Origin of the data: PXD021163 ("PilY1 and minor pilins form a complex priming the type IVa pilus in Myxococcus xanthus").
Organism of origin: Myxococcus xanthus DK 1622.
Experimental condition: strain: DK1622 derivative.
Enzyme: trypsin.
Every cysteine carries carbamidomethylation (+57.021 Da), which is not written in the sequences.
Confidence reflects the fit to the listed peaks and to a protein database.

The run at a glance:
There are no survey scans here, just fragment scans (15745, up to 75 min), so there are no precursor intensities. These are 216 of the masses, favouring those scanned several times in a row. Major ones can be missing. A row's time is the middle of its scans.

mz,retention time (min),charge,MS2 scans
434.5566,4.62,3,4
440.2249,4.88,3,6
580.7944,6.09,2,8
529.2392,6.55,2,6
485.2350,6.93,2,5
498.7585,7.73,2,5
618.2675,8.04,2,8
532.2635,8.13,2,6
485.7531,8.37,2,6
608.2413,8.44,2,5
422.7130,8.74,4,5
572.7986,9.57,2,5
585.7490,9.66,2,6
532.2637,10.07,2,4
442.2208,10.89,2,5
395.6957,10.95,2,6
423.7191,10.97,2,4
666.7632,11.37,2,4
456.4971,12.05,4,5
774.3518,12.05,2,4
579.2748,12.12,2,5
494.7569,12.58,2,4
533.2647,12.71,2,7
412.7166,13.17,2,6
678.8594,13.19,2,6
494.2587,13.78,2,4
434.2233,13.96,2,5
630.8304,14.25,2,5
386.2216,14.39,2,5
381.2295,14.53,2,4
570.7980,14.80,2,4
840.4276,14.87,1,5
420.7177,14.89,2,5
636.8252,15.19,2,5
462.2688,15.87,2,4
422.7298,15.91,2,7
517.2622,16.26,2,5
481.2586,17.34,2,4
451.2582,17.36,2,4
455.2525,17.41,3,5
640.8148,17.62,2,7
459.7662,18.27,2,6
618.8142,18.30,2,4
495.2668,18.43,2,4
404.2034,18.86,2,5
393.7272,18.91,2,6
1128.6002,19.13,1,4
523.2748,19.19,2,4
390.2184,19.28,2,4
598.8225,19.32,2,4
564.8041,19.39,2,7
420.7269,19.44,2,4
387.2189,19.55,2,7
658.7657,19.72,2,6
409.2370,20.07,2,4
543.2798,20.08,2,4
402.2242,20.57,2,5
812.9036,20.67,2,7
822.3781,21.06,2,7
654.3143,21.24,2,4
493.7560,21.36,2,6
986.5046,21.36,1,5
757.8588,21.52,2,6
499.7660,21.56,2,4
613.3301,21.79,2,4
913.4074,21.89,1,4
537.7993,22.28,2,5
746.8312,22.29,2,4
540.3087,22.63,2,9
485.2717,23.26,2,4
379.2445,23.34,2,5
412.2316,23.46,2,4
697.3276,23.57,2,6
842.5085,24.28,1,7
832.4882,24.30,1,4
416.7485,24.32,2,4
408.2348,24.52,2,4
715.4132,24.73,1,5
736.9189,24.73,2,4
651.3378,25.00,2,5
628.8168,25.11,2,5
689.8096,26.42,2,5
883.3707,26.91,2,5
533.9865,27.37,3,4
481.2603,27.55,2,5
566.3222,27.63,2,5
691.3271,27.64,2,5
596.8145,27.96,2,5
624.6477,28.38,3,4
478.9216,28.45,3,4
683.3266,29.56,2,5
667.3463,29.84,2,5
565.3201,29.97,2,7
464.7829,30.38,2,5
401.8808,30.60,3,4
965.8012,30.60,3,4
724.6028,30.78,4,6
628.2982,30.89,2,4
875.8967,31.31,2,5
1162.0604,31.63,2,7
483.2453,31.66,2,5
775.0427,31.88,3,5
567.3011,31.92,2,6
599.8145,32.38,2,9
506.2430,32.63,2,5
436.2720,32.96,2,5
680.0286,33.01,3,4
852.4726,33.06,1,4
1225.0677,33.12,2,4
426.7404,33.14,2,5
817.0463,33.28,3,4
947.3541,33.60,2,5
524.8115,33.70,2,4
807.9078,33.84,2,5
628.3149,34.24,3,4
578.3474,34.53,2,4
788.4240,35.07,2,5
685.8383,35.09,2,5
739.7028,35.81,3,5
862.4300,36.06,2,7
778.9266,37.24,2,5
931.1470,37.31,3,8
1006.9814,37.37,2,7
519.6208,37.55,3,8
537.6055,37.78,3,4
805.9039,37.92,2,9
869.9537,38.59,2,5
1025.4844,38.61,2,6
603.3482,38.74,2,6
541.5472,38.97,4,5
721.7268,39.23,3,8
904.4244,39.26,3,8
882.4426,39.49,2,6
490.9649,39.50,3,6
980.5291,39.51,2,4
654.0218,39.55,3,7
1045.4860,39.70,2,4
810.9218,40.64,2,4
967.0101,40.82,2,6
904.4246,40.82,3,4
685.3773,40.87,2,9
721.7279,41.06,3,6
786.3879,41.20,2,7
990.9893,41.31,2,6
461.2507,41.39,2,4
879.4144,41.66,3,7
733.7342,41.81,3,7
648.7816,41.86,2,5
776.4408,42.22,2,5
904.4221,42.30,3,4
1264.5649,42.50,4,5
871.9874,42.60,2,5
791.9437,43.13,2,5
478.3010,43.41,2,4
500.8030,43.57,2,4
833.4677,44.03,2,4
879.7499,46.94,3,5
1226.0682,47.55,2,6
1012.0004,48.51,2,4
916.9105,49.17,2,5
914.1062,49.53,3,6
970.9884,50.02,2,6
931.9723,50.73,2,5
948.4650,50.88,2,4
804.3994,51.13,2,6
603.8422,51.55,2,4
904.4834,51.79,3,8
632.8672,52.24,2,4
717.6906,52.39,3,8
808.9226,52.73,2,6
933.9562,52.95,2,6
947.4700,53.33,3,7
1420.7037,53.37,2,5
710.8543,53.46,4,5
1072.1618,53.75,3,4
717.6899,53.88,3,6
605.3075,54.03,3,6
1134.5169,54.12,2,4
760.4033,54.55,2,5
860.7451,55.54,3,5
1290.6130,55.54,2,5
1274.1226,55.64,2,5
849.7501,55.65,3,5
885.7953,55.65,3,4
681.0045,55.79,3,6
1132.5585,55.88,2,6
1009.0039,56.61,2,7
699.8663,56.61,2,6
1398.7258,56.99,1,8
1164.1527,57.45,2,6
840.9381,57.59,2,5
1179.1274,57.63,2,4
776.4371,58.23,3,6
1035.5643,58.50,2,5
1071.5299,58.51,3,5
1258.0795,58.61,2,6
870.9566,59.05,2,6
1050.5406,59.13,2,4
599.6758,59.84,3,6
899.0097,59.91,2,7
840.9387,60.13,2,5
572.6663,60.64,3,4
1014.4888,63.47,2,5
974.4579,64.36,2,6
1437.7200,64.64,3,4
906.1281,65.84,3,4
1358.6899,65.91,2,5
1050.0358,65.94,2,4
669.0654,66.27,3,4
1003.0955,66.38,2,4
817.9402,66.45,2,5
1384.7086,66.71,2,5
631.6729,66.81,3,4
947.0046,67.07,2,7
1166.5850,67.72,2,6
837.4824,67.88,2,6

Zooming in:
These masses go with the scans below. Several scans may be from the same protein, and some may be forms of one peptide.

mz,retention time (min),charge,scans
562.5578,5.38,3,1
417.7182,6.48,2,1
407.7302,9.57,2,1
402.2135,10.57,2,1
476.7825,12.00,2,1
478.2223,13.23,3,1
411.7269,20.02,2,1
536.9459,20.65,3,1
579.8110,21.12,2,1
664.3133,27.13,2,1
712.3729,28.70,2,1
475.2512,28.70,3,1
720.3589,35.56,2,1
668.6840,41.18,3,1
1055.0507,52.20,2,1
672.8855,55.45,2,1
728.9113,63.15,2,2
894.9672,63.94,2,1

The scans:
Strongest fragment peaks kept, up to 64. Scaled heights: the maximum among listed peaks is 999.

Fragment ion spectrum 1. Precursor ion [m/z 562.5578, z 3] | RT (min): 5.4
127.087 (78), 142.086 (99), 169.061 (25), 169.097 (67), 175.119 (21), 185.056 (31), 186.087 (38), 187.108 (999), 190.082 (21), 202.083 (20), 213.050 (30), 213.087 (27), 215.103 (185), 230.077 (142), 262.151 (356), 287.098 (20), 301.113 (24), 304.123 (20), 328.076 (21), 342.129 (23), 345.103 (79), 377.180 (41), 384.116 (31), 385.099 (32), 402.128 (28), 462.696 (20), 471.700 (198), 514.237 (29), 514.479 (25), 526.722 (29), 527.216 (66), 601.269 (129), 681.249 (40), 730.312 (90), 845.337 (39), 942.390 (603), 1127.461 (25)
First choice: DVDNDGQPDESHDSR 0.99
Protein: DUF5723 domain-containing protein (MXAN_6774, Q1CXI2)
Peak identities: 187.108 = a2; 942.390 = y8; 262.151 = y2; 471.700 = y8++; 215.103 = b2; 230.077 = DN internal; 601.269 = y5; 730.312 = y6; 345.103 = DND internal; 527.216 = y9-NH3++; 377.180 = y3; 681.249 = PDESHD internal; 845.337 = y7; 186.087 = GQ internal; 514.237 = y4; 526.722 = y9-H2O++; 402.128 = DNDG internal; 213.087 = PD internal; 301.113 = DGQ internal; 342.129 = PDE internal; 175.119 = y1; 462.696 = y8-H2O++; 202.083 = DN-CO internal; 287.098 = NDG internal

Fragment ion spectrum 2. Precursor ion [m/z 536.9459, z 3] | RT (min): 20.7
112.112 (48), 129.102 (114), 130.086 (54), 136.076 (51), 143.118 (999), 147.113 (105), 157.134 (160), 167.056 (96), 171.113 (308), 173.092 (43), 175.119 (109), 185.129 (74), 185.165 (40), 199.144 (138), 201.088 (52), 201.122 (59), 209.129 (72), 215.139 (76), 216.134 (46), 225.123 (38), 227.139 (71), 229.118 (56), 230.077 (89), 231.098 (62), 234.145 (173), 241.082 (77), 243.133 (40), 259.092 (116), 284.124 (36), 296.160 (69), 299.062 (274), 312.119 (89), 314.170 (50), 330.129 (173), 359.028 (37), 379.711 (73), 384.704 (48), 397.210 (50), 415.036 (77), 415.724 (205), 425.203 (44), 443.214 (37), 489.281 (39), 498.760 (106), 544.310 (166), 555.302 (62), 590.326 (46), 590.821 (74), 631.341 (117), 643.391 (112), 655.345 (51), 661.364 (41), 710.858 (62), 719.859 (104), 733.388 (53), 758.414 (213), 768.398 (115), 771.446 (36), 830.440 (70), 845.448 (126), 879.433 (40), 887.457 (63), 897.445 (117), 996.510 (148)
First choice: AVEEAIVEHSPNVSK 0.99
Protein: MotA/TolQ/ExbB proton channel family protein (MXAN_3003, Q1D811)
Peak identities: 143.118 = a2; 171.113 = b2; 330.129 = EEA internal; 234.145 = y2; 544.310 = y5; 157.134 = AI-CO internal; 996.510 = y9; 897.445 = y8; 631.341 = y6; 259.092 = EE internal; 768.398 = y7; 129.102 = y1-H2O; 498.760 = y9++; 147.113 = y1; 719.859 = y13++; 312.119 = EEA-H2O internal; 241.082 = EE-H2O internal; 590.821 = y11++; 185.129 = AI internal; 296.160 = EAI-H2O internal; 710.858 = y13-H2O++; 555.302 = y10++; 231.098 = EE-CO internal; 201.122 = VE-CO internal; 229.118 = VE internal; 130.086 = y1-NH3; 201.088 = EA internal; 655.345 = y12++; 314.170 = EAI internal; 384.704 = y7++; 216.134 = y2-H2O; 173.092 = EA-CO internal; 879.433 = y8-H2O; 443.214 = EEAI internal

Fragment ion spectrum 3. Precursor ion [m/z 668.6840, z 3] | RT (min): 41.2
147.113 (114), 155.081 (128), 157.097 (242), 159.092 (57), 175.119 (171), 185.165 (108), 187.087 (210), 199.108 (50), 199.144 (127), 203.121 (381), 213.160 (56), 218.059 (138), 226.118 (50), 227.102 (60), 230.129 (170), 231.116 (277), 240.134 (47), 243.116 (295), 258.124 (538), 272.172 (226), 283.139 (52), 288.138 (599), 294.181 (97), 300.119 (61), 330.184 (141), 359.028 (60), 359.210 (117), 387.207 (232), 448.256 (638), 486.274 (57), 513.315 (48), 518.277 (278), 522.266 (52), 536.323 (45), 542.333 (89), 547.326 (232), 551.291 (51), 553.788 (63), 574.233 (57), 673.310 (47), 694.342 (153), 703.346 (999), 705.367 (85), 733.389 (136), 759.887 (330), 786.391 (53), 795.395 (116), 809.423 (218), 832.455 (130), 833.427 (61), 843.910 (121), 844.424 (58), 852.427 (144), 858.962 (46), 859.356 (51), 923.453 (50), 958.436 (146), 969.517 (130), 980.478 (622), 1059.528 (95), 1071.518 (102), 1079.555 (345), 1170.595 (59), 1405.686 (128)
First choice: GVMVVLPSDHHVADVPGFK 0.99
Protein: mannose-1-phosphate guanylyltransferase (MXAN_6501, Q1CY99)
Peak identities: 703.346 = y13++; 448.256 = y4; 288.138 = b3; 203.121 = VM-CO internal; 759.887 = y14++; 231.116 = VM internal; 157.097 = b2; 387.207 = b4; 547.326 = y5; 809.423 = y15++; 694.342 = y13-H2O++; 330.184 = VMV internal; 733.389 = y7; 969.517 = y9; 832.455 = y8; 155.081 = PG internal; 1405.686 = y13; 199.144 = VV internal; 359.210 = a4; 147.113 = y1; 185.165 = VL-CO internal; 294.181 = y2; 553.788 = y10++; 300.119 = PSD internal; 574.233 = PSDHH internal; 486.274 = b5; 213.160 = VL internal; 673.310 = PSDHHV internal; 858.962 = y16++

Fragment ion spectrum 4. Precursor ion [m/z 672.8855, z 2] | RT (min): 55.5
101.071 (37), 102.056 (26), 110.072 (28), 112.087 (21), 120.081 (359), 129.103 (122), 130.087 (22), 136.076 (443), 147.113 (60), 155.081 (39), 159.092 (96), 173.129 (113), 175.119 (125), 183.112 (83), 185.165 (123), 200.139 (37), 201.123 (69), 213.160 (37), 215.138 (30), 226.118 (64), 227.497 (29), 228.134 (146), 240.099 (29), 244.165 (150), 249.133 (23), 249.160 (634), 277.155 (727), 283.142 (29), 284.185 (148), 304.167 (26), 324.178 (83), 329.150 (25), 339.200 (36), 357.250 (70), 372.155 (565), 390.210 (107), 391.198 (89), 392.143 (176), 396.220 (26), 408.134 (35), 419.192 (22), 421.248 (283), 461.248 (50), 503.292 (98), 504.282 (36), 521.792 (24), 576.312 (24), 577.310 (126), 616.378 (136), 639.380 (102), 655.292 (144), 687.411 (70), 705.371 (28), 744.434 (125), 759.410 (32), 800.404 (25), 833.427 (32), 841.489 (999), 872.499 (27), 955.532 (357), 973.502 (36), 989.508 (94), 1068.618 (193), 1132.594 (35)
First choice: LYLNPGALLGSAR 0.99
Protein: DUF5723 domain-containing protein (MXAN_6774, Q1CXI2)
Peak identities: 841.489 = y9; 277.155 = b2; 249.160 = a2; 136.076 = imm Y; 955.532 = y10; 421.248 = y9++; 1068.618 = y11; 228.134 = LN internal; 616.378 = y6; 175.119 = y1; 744.434 = y8; 390.210 = y4; 503.292 = y5; 391.198 = YLN internal; 687.411 = y7; 226.118 = PGA internal; 155.081 = PG internal; 200.139 = LN-CO internal; 504.282 = b4; 112.087 = imm R-NH3
Probable co-eluting peptide: LHFTPGFIIGVQQPASFR, 3+, precursor 672.37. Ions: 577.310 = y5; 705.371 = y6; 800.404 = b7; 833.427 = y7

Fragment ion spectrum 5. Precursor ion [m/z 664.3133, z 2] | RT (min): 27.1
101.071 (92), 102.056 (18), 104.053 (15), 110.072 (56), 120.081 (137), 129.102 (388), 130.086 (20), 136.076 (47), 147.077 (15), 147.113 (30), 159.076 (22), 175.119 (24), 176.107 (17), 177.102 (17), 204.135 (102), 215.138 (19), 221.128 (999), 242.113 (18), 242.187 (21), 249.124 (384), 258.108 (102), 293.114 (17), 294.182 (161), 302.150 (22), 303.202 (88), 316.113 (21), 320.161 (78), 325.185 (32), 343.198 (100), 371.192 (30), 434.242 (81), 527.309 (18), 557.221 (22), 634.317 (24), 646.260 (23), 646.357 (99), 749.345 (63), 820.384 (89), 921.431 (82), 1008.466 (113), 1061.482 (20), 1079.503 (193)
First choice: TFASTADEAMVGK 0.99
Protein: DUF5723 domain-containing protein (MXAN_6774, Q1CXI2)
Peak identities: 221.128 = a2; 129.102 = y1-H2O; 249.124 = b2; 1079.503 = y11; 120.081 = imm F; 1008.466 = y10; 204.135 = y2; 820.384 = y8; 303.202 = y3; 921.431 = y9; 434.242 = y4; 320.161 = b3; 749.345 = y7; 147.113 = y1; 634.317 = y6; 302.150 = b3-H2O; 159.076 = AS internal; 316.113 = ADE internal; 1061.482 = y11-H2O; 130.086 = y1-NH3; 102.056 = imm E; 104.053 = imm M

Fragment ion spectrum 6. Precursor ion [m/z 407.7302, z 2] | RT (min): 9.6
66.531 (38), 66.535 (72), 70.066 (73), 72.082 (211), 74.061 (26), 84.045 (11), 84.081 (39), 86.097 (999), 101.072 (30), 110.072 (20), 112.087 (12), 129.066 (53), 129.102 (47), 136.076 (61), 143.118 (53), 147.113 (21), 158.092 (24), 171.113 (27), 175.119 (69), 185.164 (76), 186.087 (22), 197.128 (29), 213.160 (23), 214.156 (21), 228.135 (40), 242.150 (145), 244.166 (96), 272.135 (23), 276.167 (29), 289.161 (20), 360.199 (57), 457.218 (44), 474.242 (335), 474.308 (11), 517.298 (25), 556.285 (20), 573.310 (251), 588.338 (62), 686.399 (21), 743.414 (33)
First choice: AGLVNANR 0.99
Protein: MotA/TolQ/ExbB proton channel family protein (MXAN_3003, Q1D811)
Peak identities: 86.097 = imm L/I; 474.242 = y4; 573.310 = y5; 72.082 = imm V; 242.150 = b3; 185.164 = LV-CO internal; 175.119 = y1; 360.199 = y3; 129.066 = b2; 143.118 = GL-CO internal; 457.218 = y4-NH3; 743.414 = y7; 101.072 = a2; 171.113 = GL internal; 158.092 = y1-NH3; 272.135 = y2-NH3; 213.160 = LV internal; 186.087 = NA internal; 214.156 = a3; 686.399 = y6; 556.285 = y5-NH3; 289.161 = y2; 112.087 = imm R-NH3

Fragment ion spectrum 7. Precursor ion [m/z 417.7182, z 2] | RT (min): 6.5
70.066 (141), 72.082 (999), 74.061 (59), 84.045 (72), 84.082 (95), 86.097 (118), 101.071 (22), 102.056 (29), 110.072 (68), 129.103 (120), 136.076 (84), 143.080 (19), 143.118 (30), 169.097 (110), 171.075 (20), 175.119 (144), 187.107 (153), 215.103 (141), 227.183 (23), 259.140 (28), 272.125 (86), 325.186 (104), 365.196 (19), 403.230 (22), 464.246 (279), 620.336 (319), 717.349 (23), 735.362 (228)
First choice: VDGVSTTR 0.99
Protein: Pilus biogenesis operon protein (MXAN_0355, Q1DFE4)
Peak identities: 72.082 = imm V; 620.336 = y6; 464.246 = y4; 735.362 = y7; 187.107 = a2; 175.119 = y1; 215.103 = b2; 272.125 = b3; 74.061 = imm T; 259.140 = y2-NH3; 717.349 = y7-H2O

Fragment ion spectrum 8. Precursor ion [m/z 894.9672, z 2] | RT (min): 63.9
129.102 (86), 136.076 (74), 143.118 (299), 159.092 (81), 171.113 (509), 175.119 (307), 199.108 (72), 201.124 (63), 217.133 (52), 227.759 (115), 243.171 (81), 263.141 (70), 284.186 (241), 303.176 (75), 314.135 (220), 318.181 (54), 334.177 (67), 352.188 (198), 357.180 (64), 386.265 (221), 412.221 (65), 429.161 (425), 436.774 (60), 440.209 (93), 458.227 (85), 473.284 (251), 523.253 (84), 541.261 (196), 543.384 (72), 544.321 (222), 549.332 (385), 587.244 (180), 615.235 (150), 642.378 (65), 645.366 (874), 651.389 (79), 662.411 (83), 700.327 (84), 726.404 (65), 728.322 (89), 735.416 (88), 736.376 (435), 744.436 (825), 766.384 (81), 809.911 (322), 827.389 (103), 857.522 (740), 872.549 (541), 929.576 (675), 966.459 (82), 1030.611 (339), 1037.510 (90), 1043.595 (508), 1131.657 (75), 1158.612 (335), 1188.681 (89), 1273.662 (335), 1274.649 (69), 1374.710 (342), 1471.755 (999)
First choice: GIFPTDDWLVTAGIQR 0.99
Protein: Pilus biogenesis operon protein (MXAN_0355, Q1DFE4)
Peak identities: 1471.755 = y13; 645.366 = y6; 744.436 = y7; 857.522 = y8; 171.113 = b2; 1043.595 = y9; 736.376 = y13++; 429.161 = PTDD internal; 1374.710 = y12; 1158.612 = y10; 1273.662 = y11; 809.911 = y14++; 175.119 = y1; 143.118 = a2; 473.284 = y4; 544.321 = y5; 314.135 = PTD internal; 728.322 = b7-H2O; 159.092 = imm W; 303.176 = y2; 199.108 = PT internal; 201.124 = VT internal; 318.181 = b3

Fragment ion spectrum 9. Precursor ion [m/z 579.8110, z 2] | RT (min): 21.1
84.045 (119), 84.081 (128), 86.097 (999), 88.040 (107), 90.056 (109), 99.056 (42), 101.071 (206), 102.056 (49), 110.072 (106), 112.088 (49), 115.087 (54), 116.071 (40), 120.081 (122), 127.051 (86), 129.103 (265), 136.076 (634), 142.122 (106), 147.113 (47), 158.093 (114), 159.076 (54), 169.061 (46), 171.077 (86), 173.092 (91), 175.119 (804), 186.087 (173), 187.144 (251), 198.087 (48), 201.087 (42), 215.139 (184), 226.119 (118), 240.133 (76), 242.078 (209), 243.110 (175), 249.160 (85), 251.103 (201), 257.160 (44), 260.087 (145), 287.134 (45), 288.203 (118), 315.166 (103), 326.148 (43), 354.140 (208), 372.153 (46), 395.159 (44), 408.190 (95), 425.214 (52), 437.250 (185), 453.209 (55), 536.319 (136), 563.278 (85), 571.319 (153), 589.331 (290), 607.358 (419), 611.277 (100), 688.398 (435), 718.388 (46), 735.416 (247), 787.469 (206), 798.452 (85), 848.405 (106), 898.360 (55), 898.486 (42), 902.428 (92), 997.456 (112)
First choice: EGGQVVATELR 0.99
Protein: Uncharacterized protein (MXAN_5567, Q1D0W7)
Peak identities: 86.097 = imm L/I; 175.119 = y1; 688.398 = y6; 589.331 = y5; 354.140 = b4-H2O; 787.469 = y7; 101.071 = imm Q; 243.110 = GGQ internal; 571.319 = y5-H2O; 84.045 = imm E-H2O; 288.203 = y2; 158.093 = y1-NH3; 453.209 = b5-H2O; 159.076 = a2; 112.088 = imm R-NH3; 102.056 = a1; 169.061 = b2-H2O; 372.153 = b4

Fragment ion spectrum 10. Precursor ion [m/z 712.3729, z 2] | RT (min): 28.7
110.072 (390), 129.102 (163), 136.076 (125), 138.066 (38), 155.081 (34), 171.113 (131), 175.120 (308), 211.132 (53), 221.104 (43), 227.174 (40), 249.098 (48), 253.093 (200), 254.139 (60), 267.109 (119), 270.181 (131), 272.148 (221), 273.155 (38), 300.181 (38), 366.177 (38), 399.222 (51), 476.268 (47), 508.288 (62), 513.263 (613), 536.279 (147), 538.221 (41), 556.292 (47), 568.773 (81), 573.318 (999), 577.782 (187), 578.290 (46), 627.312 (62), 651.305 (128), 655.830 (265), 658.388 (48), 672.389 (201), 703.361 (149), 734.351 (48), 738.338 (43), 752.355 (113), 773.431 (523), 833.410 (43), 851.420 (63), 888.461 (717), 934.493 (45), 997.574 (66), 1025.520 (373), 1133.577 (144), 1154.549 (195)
First choice: IGVEHDTVPGMIR 0.99
Protein: DUF5723 domain-containing protein (MXAN_6774, Q1CXI2)
Peak identities: 573.318 = y5; 888.461 = y8; 513.263 = y9++; 773.431 = y7; 110.072 = imm H; 1025.520 = y9; 175.120 = y1; 655.830 = y12++; 672.389 = y6; 253.093 = HD internal; 1154.549 = y10; 577.782 = y10++; 703.361 = precursor-H2O++; 536.279 = b5; 270.181 = b3; 171.113 = b2; 651.305 = b6; 267.109 = EH internal; 752.355 = b7; 568.773 = b11++; 851.420 = b8; 627.312 = y11++; 508.288 = a5; 399.222 = b4; 249.098 = EH-H2O internal; 734.351 = b7-H2O; 476.268 = y4; 556.292 = y5-NH3; 833.410 = b8-H2O; 366.177 = VEH internal; 155.081 = PG internal

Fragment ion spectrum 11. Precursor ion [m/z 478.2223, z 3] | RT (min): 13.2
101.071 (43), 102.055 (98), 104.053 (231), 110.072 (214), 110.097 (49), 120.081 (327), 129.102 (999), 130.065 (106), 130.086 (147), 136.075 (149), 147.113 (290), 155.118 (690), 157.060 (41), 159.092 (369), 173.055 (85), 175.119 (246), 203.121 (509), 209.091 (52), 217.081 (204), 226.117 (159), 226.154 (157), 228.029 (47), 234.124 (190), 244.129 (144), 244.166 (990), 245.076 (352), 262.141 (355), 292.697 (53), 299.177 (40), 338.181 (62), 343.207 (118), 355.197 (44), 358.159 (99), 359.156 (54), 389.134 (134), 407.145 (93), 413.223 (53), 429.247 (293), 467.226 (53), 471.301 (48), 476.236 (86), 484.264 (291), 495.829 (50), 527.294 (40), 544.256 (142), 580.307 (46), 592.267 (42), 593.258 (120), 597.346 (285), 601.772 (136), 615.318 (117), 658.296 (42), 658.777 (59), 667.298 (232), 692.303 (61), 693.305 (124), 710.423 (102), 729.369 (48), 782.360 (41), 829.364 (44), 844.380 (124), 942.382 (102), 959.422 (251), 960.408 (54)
First choice: VMDKDDNWGQPK 0.99
Protein: Pilus biogenesis operon protein (MXAN_0355, Q1DFE4)
Peak identities: 129.102 = y1-H2O; 244.166 = y2; 203.121 = a2; 159.092 = imm W; 429.247 = y4; 147.113 = y1; 959.422 = y8; 667.298 = y11++; 104.053 = imm M; 226.154 = y2-H2O; 130.086 = y1-NH3; 544.256 = y9++; 601.772 = y10++; 844.380 = y7; 593.258 = y10-NH3++; 615.318 = y5; 942.382 = y8-NH3; 658.777 = y11-NH3++; 359.156 = DKD internal; 729.369 = y6; 355.197 = y3-NH3; 101.071 = imm Q; 658.296 = y11-H2O++

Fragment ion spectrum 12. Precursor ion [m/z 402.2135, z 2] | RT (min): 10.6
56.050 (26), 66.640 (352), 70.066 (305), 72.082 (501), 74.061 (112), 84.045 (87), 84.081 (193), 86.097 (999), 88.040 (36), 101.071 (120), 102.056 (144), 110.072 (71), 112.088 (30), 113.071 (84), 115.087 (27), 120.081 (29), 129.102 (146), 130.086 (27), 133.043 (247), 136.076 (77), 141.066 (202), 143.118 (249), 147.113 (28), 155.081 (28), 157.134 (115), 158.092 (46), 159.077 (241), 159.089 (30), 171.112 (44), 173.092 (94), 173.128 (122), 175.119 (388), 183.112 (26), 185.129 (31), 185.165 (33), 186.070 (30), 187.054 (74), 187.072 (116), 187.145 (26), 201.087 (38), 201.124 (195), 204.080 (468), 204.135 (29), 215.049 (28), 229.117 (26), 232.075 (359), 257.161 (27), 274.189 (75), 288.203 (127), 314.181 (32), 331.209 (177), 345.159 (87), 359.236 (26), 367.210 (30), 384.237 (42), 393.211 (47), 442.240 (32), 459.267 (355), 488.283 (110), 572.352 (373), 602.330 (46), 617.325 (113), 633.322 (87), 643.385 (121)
First choice: CAIQGVR 0.99
Protein: Pilus biogenesis operon protein (MXAN_0355, Q1DFE4)
Peak identities: 86.097 = imm L/I; 72.082 = imm V; 204.080 = a2; 175.119 = y1; 572.352 = y5; 232.075 = b2; 459.267 = y4; 133.043 = a1; 331.209 = y3; 643.385 = y6; 101.071 = imm Q; 157.134 = AI-CO internal; 345.159 = b3; 84.045 = imm Q-NH3; 274.189 = y2; 393.211 = precursor-H2O++; 158.092 = y1-NH3; 442.240 = y4-NH3; 314.181 = y3-NH3; 185.129 = AI internal; 112.088 = imm R-NH3; 257.161 = y2-NH3

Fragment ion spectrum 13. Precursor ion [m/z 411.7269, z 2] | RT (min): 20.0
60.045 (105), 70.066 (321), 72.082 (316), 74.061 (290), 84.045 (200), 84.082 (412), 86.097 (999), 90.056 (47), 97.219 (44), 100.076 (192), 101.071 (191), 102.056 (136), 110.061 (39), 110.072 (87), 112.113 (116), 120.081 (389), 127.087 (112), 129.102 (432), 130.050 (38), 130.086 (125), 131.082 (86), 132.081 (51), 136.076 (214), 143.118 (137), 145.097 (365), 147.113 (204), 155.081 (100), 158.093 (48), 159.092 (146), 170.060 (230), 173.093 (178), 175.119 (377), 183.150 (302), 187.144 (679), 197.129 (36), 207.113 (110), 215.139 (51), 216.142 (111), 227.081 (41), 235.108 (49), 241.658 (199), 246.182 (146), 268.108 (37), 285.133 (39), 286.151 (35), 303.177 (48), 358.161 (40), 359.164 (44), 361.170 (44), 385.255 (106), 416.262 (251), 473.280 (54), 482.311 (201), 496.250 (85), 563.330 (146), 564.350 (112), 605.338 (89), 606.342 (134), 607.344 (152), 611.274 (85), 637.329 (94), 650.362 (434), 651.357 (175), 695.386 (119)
First choice: ATSFLQR 0.99
Protein: DUF192 domain-containing protein (MXAN_2045, Q1DAP9)
Peak identities: 86.097 = imm L/I; 650.362 = y5; 120.081 = imm F; 175.119 = y1; 145.097 = a2; 74.061 = imm T; 416.262 = y3; 84.045 = imm Q-NH3; 101.071 = imm Q; 173.093 = b2; 563.330 = y4; 60.045 = imm S; 155.081 = b2-H2O; 158.093 = y1-NH3; 303.177 = y2; 286.151 = y2-NH3

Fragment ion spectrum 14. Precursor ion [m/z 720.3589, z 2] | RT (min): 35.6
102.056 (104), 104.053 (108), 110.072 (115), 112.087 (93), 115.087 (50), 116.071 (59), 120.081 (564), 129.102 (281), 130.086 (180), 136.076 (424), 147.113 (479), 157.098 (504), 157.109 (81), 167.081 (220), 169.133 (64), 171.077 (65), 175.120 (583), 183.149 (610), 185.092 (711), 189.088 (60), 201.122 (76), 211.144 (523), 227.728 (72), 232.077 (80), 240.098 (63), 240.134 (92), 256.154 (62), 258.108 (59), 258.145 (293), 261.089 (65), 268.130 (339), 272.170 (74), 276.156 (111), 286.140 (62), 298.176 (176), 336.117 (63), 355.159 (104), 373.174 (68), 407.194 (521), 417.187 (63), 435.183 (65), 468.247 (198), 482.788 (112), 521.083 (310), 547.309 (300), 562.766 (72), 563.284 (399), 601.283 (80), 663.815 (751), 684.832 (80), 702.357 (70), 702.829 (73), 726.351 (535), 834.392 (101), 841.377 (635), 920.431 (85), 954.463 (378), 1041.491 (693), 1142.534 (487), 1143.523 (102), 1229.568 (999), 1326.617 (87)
First choice: LPSTSIDYGVMEK 0.99
Protein: mannose-1-phosphate guanylyltransferase (MXAN_6501, Q1CY99)
Peak identities: 1229.568 = y11; 663.815 = y12++; 185.092 = PS internal; 1041.491 = y9; 841.377 = y7; 183.149 = a2; 726.351 = y6; 211.144 = b2; 407.194 = y3; 157.098 = GV internal; 1142.534 = y10; 147.113 = y1; 136.076 = imm Y; 563.284 = y5; 954.463 = y8; 268.130 = PST-H2O internal; 258.145 = y2-H2O; 129.102 = y1-H2O; 167.081 = PS-H2O internal; 468.247 = b5-H2O; 130.086 = y1-NH3; 298.176 = b3; 276.156 = y2; 104.053 = imm M; 102.056 = imm E; 1326.617 = y12; 601.283 = PSTSID internal; 201.122 = SI internal; 562.766 = y10-H2O++; 373.174 = PSTS internal; 261.089 = ME internal; 171.077 = ST-H2O internal; 336.117 = DYG internal; 286.140 = PST internal; 189.088 = ST internal

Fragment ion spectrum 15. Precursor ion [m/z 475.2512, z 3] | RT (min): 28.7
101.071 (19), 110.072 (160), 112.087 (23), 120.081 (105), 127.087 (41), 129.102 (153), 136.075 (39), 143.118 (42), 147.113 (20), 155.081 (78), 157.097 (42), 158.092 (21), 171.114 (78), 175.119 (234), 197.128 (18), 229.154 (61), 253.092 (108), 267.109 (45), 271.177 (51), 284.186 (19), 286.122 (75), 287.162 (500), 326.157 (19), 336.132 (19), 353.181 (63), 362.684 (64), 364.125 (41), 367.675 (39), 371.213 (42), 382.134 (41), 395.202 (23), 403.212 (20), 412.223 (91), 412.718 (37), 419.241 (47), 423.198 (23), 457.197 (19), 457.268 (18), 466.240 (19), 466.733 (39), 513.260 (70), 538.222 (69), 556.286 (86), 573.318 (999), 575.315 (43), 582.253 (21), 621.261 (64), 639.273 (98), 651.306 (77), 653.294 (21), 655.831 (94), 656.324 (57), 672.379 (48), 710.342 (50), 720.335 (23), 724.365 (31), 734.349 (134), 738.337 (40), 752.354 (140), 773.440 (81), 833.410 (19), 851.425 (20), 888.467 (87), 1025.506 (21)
The same neutral mass as scan 10, at another charge and at about the same time. The peaks in common include scan 10's y1, y5, y6, y7, y8, y9, y9++ and y12++.
First choice: IGVEHDTVPGMIR 0.99
Protein: DUF5723 domain-containing protein (MXAN_6774, Q1CXI2)
Peak identities: 573.318 = y5; 287.162 = y5++; 175.119 = y1; 110.072 = imm H; 129.102 = GV-CO internal; 752.354 = b7; 734.349 = b7-H2O; 253.092 = HD internal; 655.831 = y12++; 888.467 = y8; 556.286 = y5-NH3; 773.440 = y7; 171.114 = b2; 155.081 = PG internal; 651.306 = b6; 286.122 = PGM internal; 513.260 = y9++; 271.177 = y2-NH3; 672.379 = y6; 419.241 = y3; 267.109 = EH internal; 143.118 = a2; 157.097 = GV internal; 364.125 = EHD-H2O internal; 127.087 = PG-CO internal; 382.134 = EHD internal; 367.675 = b7-H2O++; 724.365 = a7; 112.087 = imm R-NH3; 423.198 = GVEH internal; 158.092 = y1-NH3; 1025.506 = y9; 851.425 = b8; 833.410 = b8-H2O; 326.157 = b6++; 197.128 = VP internal

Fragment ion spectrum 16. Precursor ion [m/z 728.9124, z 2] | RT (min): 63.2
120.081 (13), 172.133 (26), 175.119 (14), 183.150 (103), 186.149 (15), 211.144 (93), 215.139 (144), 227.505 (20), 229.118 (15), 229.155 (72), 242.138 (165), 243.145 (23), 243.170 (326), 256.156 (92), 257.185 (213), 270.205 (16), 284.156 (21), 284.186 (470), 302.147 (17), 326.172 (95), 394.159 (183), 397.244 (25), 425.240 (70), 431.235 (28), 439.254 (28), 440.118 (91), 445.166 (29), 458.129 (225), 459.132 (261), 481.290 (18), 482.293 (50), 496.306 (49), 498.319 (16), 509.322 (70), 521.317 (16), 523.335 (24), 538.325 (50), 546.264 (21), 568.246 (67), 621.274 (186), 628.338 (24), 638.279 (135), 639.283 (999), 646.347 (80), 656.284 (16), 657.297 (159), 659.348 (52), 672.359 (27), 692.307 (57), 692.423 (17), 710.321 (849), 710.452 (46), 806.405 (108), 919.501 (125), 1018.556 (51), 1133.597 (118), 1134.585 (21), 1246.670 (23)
First choice: IPIDVLFLDAQGR 0.90
Protein: DUF192 domain-containing protein (MXAN_2045, Q1DAP9)
Peak identities: 919.501 = y8; 1133.597 = y10; 183.150 = a2; 211.144 = b2; 659.348 = y6; 538.325 = b5; 431.235 = y4; 439.254 = b4; 1246.670 = y11; 546.264 = y5; 175.119 = y1; 120.081 = imm F

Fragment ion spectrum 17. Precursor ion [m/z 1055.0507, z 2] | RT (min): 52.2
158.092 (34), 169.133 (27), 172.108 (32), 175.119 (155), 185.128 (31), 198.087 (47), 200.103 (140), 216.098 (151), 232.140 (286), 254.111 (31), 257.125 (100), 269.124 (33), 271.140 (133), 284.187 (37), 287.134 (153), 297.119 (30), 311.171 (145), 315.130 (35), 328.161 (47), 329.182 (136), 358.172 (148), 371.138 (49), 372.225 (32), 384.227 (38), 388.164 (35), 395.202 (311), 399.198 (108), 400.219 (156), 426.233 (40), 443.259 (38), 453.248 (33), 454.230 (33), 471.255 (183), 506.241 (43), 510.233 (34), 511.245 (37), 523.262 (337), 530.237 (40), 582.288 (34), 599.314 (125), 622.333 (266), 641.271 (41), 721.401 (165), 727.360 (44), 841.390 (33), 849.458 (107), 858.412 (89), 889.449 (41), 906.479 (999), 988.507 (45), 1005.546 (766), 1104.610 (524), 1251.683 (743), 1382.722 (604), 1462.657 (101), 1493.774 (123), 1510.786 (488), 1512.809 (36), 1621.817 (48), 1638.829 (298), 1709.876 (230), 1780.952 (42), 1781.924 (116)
First choice: LSQAAQQMFVVGQVVQYGR 0.99
Protein: Pilus biogenesis operon protein (MXAN_0355, Q1DFE4)
Peak identities: 906.479 = y8; 1005.546 = y9; 1251.683 = y11; 1382.722 = y12; 1104.610 = y10; 1510.786 = y13; 523.262 = y4; 395.202 = y3; 1638.829 = y14; 232.140 = y2; 622.333 = y5; 1709.876 = y15; 471.255 = b5; 721.401 = y6; 400.219 = b4; 175.119 = y1; 287.134 = SQA internal; 216.098 = SQ internal; 358.172 = SQAA internal; 311.171 = b3-H2O; 200.103 = QA internal; 329.182 = b3; 271.140 = QAA internal; 599.314 = b6; 399.198 = QAAQ internal; 849.458 = y7; 257.125 = QQ internal; 858.412 = b8; 1621.817 = y14-NH3; 198.087 = SQ-H2O internal; 328.161 = AQQ internal; 506.241 = y4-NH3; 889.449 = y8-NH3; 443.259 = a5; 388.164 = QQM internal; 158.092 = y1-NH3; 582.288 = b6-NH3; 269.124 = SQA-H2O internal; 454.230 = b5-NH3; 841.390 = b8-NH3; 453.248 = b5-H2O; 172.108 = QA-CO internal; 372.225 = a4

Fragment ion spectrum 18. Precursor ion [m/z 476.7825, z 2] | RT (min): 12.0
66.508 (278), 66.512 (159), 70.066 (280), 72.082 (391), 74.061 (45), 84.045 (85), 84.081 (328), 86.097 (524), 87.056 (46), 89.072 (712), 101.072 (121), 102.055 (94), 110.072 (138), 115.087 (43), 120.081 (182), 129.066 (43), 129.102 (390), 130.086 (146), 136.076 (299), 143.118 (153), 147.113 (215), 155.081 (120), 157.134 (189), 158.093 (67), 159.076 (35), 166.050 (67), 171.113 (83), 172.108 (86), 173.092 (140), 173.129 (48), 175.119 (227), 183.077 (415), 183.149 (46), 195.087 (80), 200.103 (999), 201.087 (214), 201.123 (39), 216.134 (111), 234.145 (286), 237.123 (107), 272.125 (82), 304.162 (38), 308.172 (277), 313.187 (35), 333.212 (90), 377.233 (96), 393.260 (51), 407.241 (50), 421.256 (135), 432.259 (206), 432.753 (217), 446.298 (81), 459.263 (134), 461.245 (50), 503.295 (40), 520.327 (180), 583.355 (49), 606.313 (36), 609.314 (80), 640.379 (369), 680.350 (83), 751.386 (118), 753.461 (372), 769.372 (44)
First choice: AQIGHLVSK 0.99
Protein: Pilus biogenesis operon protein (MXAN_0355, Q1DFE4)
Peak identities: 200.103 = b2; 86.097 = imm L/I; 183.077 = b2-NH3; 72.082 = imm V; 129.102 = y1-H2O; 753.461 = y7; 640.379 = y6; 84.081 = imm K-NH3; 234.145 = y2; 308.172 = IGH internal; 432.753 = y8-NH3++; 147.113 = y1; 432.259 = y8-H2O++; 143.118 = IG-CO internal; 130.086 = y1-NH3; 110.072 = imm H; 421.256 = IGHL internal; 101.072 = imm Q; 216.134 = y2-H2O; 377.233 = y7++; 333.212 = y3; 172.108 = a2; 84.045 = imm Q-NH3; 171.113 = IG internal; 446.298 = y4; 195.087 = GH internal; 407.241 = GHLV internal; 583.355 = y5; 313.187 = b3

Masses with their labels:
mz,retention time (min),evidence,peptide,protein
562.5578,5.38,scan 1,DVDNDGQPDESHDSR,DUF5723 domain-containing protein (Q1CXI2)
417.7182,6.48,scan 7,VDGVSTTR,Pilus biogenesis operon protein (Q1DFE4)
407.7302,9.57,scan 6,AGLVNANR,MotA/TolQ/ExbB proton channel family protein (Q1D811)
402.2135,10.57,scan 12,CAIQGVR,Pilus biogenesis operon protein (Q1DFE4)
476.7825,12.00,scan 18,AQIGHLVSK,Pilus biogenesis operon protein (Q1DFE4)
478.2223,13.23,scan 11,VMDKDDNWGQPK,Pilus biogenesis operon protein (Q1DFE4)
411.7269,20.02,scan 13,ATSFLQR,DUF192 domain-containing protein (Q1DAP9)
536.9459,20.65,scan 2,AVEEAIVEHSPNVSK,MotA/TolQ/ExbB proton channel family protein (Q1D811)
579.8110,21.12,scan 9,EGGQVVATELR,Uncharacterized protein (Q1D0W7)
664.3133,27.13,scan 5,TFASTADEAMVGK,DUF5723 domain-containing protein (Q1CXI2)
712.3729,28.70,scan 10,IGVEHDTVPGMIR,DUF5723 domain-containing protein (Q1CXI2)
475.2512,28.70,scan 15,IGVEHDTVPGMIR,DUF5723 domain-containing protein (Q1CXI2)
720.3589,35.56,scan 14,LPSTSIDYGVMEK,mannose-1-phosphate guanylyltransferase (Q1CY99)
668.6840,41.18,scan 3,GVMVVLPSDHHVADVPGFK,mannose-1-phosphate guanylyltransferase (Q1CY99)
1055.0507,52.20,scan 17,LSQAAQQMFVVGQVVQYGR,Pilus biogenesis operon protein (Q1DFE4)
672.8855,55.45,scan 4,LYLNPGALLGSAR,DUF5723 domain-containing protein (Q1CXI2)
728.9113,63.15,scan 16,IPIDVLFLDAQGR,DUF192 domain-containing protein (Q1DAP9)
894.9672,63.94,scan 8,GIFPTDDWLVTAGIQR,Pilus biogenesis operon protein (Q1DFE4)

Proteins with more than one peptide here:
- Scans 1, 4, 5, 10 and 15: 4 peptides of DUF5723 domain-containing protein (MXAN_6774, Q1CXI2). These scans cover residues 49-61, 117-131, 339-351 and 359-371 of its 430 residues.
- Scans 2 and 6: 2 peptides of MotA/TolQ/ExbB proton channel family protein (MXAN_3003, Q1D811). These scans cover residues 120-127 and 135-149 of its 260 residues.
- Scans 3 and 14: 2 peptides of mannose-1-phosphate guanylyltransferase (MXAN_6501, Q1CY99). These scans cover residues 105-123 and 241-253 of its 354 residues.
- Scans 7, 8, 11, 12, 17 and 18: 6 peptides of Pilus biogenesis operon protein (MXAN_0355, Q1DFE4). These scans cover residues 70-78, 128-134, 169-187, 217-224, 261-276 and 402-413 of its 538 residues.
- Scans 13 and 16: 2 peptides of DUF192 domain-containing protein (MXAN_2045, Q1DAP9). These scans cover residues 21-27 and 58-70 of its 118 residues.